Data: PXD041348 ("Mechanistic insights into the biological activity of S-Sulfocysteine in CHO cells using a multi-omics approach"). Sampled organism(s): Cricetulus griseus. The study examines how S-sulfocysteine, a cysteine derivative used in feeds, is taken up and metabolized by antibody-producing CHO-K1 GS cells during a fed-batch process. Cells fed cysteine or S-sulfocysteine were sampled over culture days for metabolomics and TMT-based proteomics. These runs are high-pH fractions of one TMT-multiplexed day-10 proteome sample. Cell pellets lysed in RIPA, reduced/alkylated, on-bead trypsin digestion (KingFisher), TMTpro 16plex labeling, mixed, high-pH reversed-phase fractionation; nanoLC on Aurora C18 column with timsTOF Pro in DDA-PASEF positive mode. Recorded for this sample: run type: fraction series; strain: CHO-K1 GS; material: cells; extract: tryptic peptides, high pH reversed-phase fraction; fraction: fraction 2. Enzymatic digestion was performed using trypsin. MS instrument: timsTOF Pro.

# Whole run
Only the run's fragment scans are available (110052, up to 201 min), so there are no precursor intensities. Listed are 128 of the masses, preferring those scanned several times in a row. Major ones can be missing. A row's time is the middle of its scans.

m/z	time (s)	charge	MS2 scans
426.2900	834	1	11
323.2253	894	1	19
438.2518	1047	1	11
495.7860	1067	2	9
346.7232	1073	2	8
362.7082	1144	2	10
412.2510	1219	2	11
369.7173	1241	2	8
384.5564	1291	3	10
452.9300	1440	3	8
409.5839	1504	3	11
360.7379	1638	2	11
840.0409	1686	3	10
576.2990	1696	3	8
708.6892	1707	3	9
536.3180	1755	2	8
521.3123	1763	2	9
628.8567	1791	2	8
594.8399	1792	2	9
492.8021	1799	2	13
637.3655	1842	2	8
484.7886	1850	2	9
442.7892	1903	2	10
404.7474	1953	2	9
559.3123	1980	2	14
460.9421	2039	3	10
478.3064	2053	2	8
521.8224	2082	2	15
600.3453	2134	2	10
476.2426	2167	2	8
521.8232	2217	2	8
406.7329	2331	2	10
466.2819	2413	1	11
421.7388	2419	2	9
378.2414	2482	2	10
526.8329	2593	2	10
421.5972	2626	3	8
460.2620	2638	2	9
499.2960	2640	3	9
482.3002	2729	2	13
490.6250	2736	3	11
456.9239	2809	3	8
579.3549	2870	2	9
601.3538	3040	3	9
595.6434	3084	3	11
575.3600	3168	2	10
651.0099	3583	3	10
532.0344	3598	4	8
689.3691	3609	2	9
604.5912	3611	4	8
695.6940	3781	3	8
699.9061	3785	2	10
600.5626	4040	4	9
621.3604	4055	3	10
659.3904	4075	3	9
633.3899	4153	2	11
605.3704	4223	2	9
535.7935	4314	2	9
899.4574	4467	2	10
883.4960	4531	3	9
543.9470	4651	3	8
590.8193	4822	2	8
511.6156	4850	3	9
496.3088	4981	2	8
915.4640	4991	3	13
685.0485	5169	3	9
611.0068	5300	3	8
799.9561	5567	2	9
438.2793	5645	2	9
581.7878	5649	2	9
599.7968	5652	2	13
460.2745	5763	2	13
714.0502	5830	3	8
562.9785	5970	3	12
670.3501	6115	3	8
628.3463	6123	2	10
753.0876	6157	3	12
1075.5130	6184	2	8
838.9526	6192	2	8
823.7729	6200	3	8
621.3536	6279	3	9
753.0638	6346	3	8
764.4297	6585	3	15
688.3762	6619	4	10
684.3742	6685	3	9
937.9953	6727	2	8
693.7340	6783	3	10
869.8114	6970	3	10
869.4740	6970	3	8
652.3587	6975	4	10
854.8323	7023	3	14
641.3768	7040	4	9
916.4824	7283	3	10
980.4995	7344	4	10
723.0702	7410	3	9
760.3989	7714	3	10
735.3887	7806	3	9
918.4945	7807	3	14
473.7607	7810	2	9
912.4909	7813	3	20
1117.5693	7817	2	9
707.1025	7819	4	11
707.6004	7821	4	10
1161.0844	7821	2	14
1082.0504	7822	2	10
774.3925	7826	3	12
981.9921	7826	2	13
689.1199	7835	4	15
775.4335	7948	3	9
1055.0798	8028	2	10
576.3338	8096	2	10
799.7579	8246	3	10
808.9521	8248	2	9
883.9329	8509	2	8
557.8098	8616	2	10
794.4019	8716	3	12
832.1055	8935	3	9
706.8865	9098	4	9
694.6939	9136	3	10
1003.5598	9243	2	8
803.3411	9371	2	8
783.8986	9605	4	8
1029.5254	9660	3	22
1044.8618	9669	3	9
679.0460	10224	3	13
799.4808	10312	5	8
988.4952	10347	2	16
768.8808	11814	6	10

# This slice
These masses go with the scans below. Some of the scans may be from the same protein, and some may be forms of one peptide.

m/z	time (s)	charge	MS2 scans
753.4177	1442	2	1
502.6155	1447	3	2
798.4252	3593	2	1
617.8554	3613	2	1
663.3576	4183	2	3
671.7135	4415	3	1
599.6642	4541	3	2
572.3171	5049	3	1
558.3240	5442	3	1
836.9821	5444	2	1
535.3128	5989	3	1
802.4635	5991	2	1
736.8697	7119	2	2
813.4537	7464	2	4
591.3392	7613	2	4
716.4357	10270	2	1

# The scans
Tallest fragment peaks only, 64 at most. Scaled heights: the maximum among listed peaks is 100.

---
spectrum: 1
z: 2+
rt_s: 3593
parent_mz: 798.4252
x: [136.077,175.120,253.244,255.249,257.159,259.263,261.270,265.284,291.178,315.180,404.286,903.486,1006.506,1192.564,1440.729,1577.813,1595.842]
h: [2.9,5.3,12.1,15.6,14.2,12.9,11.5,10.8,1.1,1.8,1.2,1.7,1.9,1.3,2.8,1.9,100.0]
Top hit: [TMTpro]-VADNAQQQYVR - 0.90
Protein: ATP-dependent RNA helicase DDX54 (Ddx54, A0A9J7FYM8)
Peak annotations: 136.077 imm Y, 175.120 y(1), 257.159 y(2)-17, 404.286 b(1), 903.486 b(6), 1006.506 y(8), 1192.564 y(10), 1595.842 precursor

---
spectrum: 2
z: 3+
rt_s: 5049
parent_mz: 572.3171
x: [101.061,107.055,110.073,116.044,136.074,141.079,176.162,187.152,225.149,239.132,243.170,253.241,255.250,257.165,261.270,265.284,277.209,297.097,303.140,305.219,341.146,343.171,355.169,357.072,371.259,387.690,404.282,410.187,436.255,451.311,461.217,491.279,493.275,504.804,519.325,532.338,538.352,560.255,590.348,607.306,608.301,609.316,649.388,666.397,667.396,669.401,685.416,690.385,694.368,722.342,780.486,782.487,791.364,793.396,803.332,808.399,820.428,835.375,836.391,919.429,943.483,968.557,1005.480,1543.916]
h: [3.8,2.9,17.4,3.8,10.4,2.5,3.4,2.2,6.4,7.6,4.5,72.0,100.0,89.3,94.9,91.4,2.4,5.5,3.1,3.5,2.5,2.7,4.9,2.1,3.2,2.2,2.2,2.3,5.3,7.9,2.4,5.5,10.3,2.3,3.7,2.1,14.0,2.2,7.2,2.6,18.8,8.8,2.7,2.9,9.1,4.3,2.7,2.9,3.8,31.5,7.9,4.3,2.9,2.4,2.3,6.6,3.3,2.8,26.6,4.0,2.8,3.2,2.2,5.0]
Top hit: [TMTpro]-MGDNNVIESK[TMTpro] - 0.99
Protein: Dynactin subunit 6 (Dctn6, G3H615)
Peak annotations: 436.255 b(1), 451.311 y(1), 493.275 b(2), 538.352 y(2), 608.301 b(3), 649.388 y(3)-18, 667.396 y(3), 722.342 b(4), 780.486 y(4), 808.399 a(5), 836.391 b(5)

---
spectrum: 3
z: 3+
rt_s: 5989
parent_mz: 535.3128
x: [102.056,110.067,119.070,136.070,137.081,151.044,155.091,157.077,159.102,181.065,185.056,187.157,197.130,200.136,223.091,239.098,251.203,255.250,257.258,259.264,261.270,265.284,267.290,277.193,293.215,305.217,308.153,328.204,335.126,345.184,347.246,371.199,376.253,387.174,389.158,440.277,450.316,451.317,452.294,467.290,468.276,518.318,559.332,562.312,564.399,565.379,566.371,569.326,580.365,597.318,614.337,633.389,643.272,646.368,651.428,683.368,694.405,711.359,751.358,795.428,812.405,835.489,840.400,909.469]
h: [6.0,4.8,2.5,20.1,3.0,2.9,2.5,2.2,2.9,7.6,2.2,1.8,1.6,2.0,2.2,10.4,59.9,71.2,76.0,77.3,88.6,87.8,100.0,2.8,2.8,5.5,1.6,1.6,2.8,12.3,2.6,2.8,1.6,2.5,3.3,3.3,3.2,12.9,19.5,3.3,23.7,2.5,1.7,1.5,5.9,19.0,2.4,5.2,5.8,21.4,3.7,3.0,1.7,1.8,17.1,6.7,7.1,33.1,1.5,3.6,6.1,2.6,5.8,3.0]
Top hit: [TMTpro]-YENELSLK[TMTpro] - 0.90
Protein: Xanthine dehydrogenase/oxidase (H671_7g18408, A0A061I0X3)
Peak annotations: 440.277 a(1), 451.317 y(1), 468.276 b(1), 564.399 y(2), 569.326 a(2), 597.318 b(2), 651.428 y(3), 683.368 a(3), 711.359 b(3), 812.405 a(4), 840.400 b(4)

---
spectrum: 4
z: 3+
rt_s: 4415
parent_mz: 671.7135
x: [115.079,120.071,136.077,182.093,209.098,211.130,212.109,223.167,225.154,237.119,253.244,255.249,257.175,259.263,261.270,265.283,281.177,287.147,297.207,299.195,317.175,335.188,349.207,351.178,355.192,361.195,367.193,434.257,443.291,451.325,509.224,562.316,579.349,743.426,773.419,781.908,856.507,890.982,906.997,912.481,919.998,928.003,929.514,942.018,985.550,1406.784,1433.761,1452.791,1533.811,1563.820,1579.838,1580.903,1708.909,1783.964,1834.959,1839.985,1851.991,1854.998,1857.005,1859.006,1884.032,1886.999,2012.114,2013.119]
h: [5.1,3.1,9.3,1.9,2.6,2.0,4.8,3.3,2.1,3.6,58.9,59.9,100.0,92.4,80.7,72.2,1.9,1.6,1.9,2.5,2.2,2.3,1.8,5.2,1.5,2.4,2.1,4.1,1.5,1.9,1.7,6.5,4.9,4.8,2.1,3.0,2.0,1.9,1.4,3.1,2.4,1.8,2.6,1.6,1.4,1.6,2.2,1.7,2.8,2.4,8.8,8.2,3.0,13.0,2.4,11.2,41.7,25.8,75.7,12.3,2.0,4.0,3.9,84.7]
Top hit: [TMTpro]-EQPNRVEIYEK[TMTpro] - 0.90
Protein: LOW QUALITY PROTEIN: cytoplasmic FMR1-interacting protein 1 (Cyfip1, A0A9J7JFF9)
Peak annotations: 136.077 imm Y, 434.257 b(1), 451.325 y(1), 562.316 b(2), 743.426 y(3), 773.419 b(4), 781.908 b(10)^2+, 856.507 y(4), 912.481 b(5)-17, 929.514 b(5), 985.550 y(5), 1433.761 b(9), 2013.119 precursor

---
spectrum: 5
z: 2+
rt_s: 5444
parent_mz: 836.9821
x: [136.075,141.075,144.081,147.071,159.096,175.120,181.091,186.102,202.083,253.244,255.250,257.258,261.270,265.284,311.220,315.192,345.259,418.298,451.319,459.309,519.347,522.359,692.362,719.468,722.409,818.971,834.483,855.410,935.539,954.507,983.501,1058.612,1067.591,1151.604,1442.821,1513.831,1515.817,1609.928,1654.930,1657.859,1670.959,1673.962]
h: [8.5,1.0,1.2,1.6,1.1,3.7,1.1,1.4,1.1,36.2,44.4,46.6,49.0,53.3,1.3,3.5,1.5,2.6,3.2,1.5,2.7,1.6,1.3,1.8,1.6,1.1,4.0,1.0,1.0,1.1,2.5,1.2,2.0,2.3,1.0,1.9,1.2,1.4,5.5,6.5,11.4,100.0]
Top hit: [TMTpro]-ITSIDTSEAK[TMTpro] - 0.90
Protein: Xanthine dehydrogenase/oxidase (H671_7g18408, A0A061I0X3)
Peak annotations: 418.298 b(1), 451.319 y(1), 519.347 b(2), 522.359 y(2), 719.468 b(4), 834.483 b(5), 935.539 b(6), 954.507 y(6), 1067.591 y(7), 1151.604 b(8)

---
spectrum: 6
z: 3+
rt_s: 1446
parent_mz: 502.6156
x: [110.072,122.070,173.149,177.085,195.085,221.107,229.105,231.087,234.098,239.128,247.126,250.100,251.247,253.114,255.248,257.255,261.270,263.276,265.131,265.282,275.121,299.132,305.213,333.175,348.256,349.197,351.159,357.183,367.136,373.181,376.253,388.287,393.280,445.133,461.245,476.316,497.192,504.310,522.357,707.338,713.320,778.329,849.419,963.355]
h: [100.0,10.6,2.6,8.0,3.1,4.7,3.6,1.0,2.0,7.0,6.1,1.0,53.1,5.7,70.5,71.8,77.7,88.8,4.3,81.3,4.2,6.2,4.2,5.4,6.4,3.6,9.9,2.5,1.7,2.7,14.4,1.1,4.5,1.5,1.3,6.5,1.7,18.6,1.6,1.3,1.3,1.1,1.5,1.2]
Top hit: [TMTpro]-AQHGGDNAK[TMTpro] - 0.90
Protein: Xanthine dehydrogenase/oxidase (H671_7g18408, A0A061I0X3)
Peak annotations: 110.072 imm H, 305.213 whole tag, 348.256 a(1), 367.136 int(HGGD), 376.253 b(1), 476.316 a(2), 504.310 b(2), 522.357 y(2)

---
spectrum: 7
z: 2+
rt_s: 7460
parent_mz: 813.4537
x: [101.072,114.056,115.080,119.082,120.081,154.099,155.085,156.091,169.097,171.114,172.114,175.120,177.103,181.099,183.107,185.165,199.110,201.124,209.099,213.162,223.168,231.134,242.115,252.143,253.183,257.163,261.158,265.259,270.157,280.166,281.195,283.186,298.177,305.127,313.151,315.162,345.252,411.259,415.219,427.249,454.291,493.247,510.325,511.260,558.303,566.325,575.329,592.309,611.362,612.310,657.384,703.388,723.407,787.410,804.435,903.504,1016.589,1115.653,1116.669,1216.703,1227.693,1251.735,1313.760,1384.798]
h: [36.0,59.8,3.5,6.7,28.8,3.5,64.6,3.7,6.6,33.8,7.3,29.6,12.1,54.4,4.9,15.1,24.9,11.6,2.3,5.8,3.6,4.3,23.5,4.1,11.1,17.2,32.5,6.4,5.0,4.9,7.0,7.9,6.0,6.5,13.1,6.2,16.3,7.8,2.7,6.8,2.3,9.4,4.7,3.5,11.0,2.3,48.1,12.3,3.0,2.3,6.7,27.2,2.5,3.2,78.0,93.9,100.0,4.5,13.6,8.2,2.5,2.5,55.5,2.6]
Top hit: [Acetyl]-AQAPTVIVTQPGFVR - 0.99
Protein: Placenta-specific 8 (Plac8, G3IA31)
Peak annotations: 101.072 imm Q, 114.056 b(1), 120.081 imm F, 169.097 int(AP), 171.114 int(PT-28), 175.120 y(1), 181.099 int(PT-18), 185.165 int(VI-28), 199.110 int(PT), 201.124 int(TV), 213.162 int(VI), 242.115 b(2), 257.163 y(2)-17, 280.166 int(PTV-18), 298.177 int(PTV), 313.151 b(3), 411.259 int(PTVI), 493.247 b(5)-18, 511.260 b(5), 558.303 y(5)-17, 575.329 y(5), 592.309 b(6)-18, 657.384 y(12)^2+, 703.388 y(6), 723.407 b(7), 787.410 y(7)-17, 804.435 y(7), 903.504 y(8), 1016.589 y(9), 1115.653 y(10), 1216.703 y(11), 1313.760 y(12), 1384.798 y(13)

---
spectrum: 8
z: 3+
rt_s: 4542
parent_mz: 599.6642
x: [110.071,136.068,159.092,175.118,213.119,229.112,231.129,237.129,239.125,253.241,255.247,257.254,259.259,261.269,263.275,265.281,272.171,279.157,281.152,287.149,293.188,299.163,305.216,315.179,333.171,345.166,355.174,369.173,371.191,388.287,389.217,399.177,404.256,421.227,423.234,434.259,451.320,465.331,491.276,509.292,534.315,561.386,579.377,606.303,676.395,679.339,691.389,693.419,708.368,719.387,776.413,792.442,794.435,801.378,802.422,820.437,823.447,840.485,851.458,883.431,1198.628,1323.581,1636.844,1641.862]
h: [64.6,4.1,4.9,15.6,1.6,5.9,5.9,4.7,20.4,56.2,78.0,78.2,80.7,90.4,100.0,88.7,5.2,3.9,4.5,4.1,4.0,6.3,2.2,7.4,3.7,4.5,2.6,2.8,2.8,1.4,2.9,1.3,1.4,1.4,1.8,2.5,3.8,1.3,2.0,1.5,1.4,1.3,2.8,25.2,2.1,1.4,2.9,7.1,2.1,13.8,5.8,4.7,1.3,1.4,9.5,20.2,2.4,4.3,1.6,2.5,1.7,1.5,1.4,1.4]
Top hit: [TMTpro]-EGDLTHFNQK[TMTpro] - 0.99
Protein: Xanthine dehydrogenase/oxidase (H671_7g18408, A0A061I0X3)
Peak annotations: 110.071 imm H, 305.216 whole tag, 434.259 b(1), 451.320 y(1), 491.276 b(2), 579.377 y(2), 606.303 b(3), 676.395 y(3)-17, 691.389 a(4), 693.419 y(3), 719.387 b(4), 792.442 a(5), 802.422 b(5)-18, 820.437 b(5), 840.485 y(4)

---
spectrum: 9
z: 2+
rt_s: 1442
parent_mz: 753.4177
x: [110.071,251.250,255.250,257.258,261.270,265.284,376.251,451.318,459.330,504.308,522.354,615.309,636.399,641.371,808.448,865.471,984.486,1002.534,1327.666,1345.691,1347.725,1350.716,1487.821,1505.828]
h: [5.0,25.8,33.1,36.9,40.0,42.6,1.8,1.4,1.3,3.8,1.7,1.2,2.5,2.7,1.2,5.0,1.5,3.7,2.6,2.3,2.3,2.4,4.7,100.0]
Same neutral mass as scan 6, in a different charge state and at about the same time. The peaks in common include scan 6's b(1), b(2) and y(2).
Top hit: [TMTpro]-AQHGGDNAK[TMTpro] - 0.90
Protein: Xanthine dehydrogenase/oxidase (H671_7g18408, A0A061I0X3)
Peak annotations: 110.071 imm H, 376.251 b(1), 451.318 y(1), 504.308 b(2), 522.354 y(2), 636.399 y(3), 641.371 b(3), 808.448 y(5), 865.471 y(6), 984.486 b(7), 1002.534 y(7), 1505.828 precursor

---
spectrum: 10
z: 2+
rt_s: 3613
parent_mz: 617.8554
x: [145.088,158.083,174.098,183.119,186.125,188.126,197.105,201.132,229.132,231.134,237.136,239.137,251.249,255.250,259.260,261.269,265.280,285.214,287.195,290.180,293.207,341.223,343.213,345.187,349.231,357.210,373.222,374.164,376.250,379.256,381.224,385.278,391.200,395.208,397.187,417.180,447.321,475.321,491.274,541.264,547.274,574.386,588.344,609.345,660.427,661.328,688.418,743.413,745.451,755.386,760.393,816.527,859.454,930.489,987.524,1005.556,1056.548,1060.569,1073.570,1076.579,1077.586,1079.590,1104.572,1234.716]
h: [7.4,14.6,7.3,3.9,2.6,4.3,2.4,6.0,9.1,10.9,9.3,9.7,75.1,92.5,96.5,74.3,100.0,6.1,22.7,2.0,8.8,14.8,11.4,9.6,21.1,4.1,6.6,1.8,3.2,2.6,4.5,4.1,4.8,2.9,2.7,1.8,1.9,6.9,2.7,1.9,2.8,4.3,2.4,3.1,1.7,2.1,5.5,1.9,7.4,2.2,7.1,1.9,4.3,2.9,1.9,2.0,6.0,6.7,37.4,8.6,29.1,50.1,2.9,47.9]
Top hit: [TMTpro]-AVVNGVTDR - 0.90
Protein: Tetratricopeptide repeat protein 27 (Ttc27, A0A9J7GCC2)
Peak annotations: 374.164 y(3)-17, 376.250 b(1), 391.200 y(3), 447.321 a(2), 475.321 b(2), 547.274 y(5), 574.386 b(3), 609.345 precursor-17^2+, 661.328 y(6), 688.418 b(4), 745.451 b(5), 760.393 y(7), 859.454 y(8)

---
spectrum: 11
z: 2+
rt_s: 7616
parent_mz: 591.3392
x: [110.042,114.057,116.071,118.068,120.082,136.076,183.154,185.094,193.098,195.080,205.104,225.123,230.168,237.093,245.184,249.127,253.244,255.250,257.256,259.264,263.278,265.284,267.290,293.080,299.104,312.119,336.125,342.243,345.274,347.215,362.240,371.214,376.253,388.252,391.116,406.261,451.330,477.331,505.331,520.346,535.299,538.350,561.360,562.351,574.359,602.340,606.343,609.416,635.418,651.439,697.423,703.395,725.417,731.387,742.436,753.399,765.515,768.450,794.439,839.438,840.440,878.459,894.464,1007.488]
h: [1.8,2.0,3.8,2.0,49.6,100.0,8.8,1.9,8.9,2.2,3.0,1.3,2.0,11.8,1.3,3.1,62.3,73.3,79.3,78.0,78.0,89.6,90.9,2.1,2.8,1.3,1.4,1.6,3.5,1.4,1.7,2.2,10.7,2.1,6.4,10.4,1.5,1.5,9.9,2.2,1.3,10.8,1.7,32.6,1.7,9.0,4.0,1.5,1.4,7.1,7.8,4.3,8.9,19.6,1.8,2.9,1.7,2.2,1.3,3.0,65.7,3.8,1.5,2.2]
Top hit: no reliable match

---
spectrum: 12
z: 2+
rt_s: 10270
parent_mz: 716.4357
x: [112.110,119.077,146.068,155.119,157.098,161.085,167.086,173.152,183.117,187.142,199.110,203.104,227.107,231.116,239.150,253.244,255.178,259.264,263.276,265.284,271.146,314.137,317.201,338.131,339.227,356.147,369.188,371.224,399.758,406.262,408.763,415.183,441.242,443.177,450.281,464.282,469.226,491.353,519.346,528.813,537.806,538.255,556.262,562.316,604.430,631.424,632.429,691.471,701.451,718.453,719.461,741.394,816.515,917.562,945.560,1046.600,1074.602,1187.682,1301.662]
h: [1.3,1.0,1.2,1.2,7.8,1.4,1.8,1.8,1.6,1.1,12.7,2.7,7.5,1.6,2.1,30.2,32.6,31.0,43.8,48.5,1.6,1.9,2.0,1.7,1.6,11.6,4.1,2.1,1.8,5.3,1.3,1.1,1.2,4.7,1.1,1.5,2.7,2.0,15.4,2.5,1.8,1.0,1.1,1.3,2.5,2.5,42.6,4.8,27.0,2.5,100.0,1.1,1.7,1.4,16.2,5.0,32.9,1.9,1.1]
Top hit: [TMTpro]-TLLSPEEILL - 0.99
Protein: Xanthine dehydrogenase/oxidase (H671_7g18408, A0A061I0X3)
Peak annotations: 314.137 int(SPE), 356.147 int(PEE), 406.262 b(1), 443.177 int(SPEE), 469.226 int(PEEI), 491.353 a(2), 519.346 b(2), 604.430 a(3), 632.429 b(3), 691.471 a(4), 701.451 b(4)-18, 719.461 b(4), 816.515 b(5), 917.562 a(6), 945.560 b(6), 1046.600 a(7), 1074.602 b(7), 1187.682 b(8)

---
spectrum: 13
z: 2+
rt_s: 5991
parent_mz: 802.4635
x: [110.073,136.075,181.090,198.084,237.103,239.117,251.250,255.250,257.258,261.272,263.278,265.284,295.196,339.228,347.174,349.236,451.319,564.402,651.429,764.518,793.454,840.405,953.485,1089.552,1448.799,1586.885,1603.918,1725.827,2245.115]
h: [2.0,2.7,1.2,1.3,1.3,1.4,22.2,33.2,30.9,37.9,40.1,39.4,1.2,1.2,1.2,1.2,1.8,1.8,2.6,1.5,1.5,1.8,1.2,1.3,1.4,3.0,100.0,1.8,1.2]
The same neutral mass as scan 3, in a different charge state and at about the same time. The peaks in common include that scan's b(4), y(1), y(2) and y(3).
Top hit: [TMTpro]-YENELSLK[TMTpro] - 0.90
Protein: Xanthine dehydrogenase/oxidase (H671_7g18408, A0A061I0X3)
Peak annotations: 136.075 imm Y, 451.319 y(1), 564.402 y(2), 651.429 y(3), 764.518 y(4), 793.454 precursor-18^2+, 840.405 b(4), 953.485 b(5), 1603.918 precursor

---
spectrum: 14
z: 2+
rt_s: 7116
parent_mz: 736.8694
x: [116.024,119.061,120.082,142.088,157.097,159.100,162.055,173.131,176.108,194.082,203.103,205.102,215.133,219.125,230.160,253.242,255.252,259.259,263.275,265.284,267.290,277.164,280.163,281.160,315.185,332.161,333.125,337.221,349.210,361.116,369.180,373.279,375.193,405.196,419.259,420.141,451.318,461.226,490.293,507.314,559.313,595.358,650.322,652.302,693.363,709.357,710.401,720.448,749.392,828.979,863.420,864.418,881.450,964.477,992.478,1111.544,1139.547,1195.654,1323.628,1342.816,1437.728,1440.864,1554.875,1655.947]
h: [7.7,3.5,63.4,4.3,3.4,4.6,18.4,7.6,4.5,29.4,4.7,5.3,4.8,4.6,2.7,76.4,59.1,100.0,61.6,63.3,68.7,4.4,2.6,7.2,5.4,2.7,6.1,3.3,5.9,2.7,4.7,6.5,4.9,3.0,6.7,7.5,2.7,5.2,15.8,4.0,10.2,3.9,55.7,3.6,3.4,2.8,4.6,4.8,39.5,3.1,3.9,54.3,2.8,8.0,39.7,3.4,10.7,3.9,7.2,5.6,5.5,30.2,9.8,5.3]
Top hit: [TMTpro]-NAC[Carbamidomethyl]VDQFTTL - 0.99
Protein: Xanthine dehydrogenase/oxidase (H671_7g18408, A0A061I0X3)
Peak annotations: 120.082 imm F, 419.259 b(1), 490.293 b(2), 650.322 b(3), 749.392 b(4), 864.418 b(5), 964.477 a(6), 992.478 b(6), 1111.544 a(7), 1139.547 b(7), 1323.628 b(9)-18

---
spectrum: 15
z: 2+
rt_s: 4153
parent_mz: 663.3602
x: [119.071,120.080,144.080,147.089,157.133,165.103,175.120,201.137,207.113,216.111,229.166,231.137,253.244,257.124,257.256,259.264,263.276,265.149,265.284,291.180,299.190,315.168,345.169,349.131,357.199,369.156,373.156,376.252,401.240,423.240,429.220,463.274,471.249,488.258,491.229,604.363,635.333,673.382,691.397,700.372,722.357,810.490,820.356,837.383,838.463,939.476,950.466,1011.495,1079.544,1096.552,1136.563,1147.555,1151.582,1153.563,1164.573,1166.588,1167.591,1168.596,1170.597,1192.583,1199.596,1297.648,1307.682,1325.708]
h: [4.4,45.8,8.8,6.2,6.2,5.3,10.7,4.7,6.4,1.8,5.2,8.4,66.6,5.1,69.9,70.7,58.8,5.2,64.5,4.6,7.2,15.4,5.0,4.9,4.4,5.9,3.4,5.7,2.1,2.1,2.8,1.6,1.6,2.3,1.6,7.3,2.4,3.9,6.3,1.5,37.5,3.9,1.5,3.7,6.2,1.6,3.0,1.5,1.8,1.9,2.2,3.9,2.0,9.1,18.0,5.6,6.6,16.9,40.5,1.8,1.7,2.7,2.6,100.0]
Top hit: [TMTpro]-AIDSFQQGR - 0.99
Protein: ATP-dependent RNA helicase DDX54 (Ddx54, A0A9J7FYM8)
Peak annotations: 120.080 imm F, 175.120 y(1), 376.252 b(1), 488.258 y(4), 604.363 b(3), 635.333 y(5), 673.382 b(4)-18, 691.397 b(4), 722.357 y(6), 820.356 y(7)-17, 837.383 y(7), 838.463 b(5), 950.466 y(8), 1151.582 b(8), 1325.708 precursor

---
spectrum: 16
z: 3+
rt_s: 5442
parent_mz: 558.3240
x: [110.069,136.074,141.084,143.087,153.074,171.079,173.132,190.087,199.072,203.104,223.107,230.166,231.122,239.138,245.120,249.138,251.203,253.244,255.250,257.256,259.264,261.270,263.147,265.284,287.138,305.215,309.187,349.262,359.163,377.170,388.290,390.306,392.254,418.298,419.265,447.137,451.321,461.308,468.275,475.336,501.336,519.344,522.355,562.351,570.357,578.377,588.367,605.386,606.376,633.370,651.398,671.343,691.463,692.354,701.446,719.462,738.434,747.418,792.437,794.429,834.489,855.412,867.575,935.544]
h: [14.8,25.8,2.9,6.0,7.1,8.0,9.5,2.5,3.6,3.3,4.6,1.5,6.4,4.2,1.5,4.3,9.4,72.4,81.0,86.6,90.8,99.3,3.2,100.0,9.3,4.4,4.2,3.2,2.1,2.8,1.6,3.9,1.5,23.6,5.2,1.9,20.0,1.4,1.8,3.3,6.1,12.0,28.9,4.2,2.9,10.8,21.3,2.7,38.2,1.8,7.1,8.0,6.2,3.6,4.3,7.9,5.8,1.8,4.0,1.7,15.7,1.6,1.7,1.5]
Same neutral mass as scan 5, at another charge and at about the same time. The peaks in common include scan 5's b(1), b(2), b(4), b(5), b(6), y(1) and y(2).
Top hit: [TMTpro]-ITSIDTSEAK[TMTpro] - 0.99
Protein: Xanthine dehydrogenase/oxidase (H671_7g18408, A0A061I0X3)
Peak annotations: 305.215 whole tag, 390.306 a(1), 418.298 b(1), 451.321 y(1), 501.336 b(2)-18, 519.344 b(2), 522.355 y(2), 578.377 a(3), 588.367 b(3)-18, 606.376 b(3), 651.398 y(3), 691.463 a(4), 701.446 b(4)-18, 719.462 b(4), 738.434 y(4), 834.489 b(5), 935.544 b(6)

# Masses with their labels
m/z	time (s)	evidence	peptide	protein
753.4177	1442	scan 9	[TMTpro]-AQHGGDNAK[TMTpro]	Xanthine dehydrogenase/oxidase (A0A061I0X3)
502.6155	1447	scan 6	[TMTpro]-AQHGGDNAK[TMTpro]	Xanthine dehydrogenase/oxidase (A0A061I0X3)
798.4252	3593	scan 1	[TMTpro]-VADNAQQQYVR	Ddx54
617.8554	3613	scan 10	[TMTpro]-AVVNGVTDR	Ttc27
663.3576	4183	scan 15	[TMTpro]-AIDSFQQGR	Ddx54
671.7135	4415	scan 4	[TMTpro]-EQPNRVEIYEK[TMTpro]	Cyfip1
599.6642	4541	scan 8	[TMTpro]-EGDLTHFNQK[TMTpro]	Xanthine dehydrogenase/oxidase (A0A061I0X3)
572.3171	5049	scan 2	[TMTpro]-MGDNNVIESK[TMTpro]	Dctn6
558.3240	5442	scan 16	[TMTpro]-ITSIDTSEAK[TMTpro]	Xanthine dehydrogenase/oxidase (A0A061I0X3)
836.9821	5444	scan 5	[TMTpro]-ITSIDTSEAK[TMTpro]	Xanthine dehydrogenase/oxidase (A0A061I0X3)
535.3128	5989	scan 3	[TMTpro]-YENELSLK[TMTpro]	Xanthine dehydrogenase/oxidase (A0A061I0X3)
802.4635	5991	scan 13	[TMTpro]-YENELSLK[TMTpro]	Xanthine dehydrogenase/oxidase (A0A061I0X3)
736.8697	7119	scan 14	[TMTpro]-NAC[Carbamidomethyl]VDQFTTL	Xanthine dehydrogenase/oxidase (A0A061I0X3)
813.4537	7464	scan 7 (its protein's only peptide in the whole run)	[Acetyl]-AQAPTVIVTQPGFVR	Plac8 (rests on one peptide)
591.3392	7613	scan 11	unassigned	-
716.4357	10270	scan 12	[TMTpro]-TLLSPEEILL	Xanthine dehydrogenase/oxidase (A0A061I0X3)

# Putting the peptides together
- Scans 1 and 15: 2 peptides of ATP-dependent RNA helicase DDX54 (Ddx54, A0A9J7FYM8). These scans cover residues 510-520 and 599-607 of its 877 residues.
- Scans 3, 5, 6, 8, 9, 12, 13, 14 and 16: 6 peptides of Xanthine dehydrogenase/oxidase (H671_7g18408, A0A061I0X3). These scans cover residues 483-492, 687-694, 705-714, 1037-1046, 1371-1379 and 1395-1404 of its 1420 residues.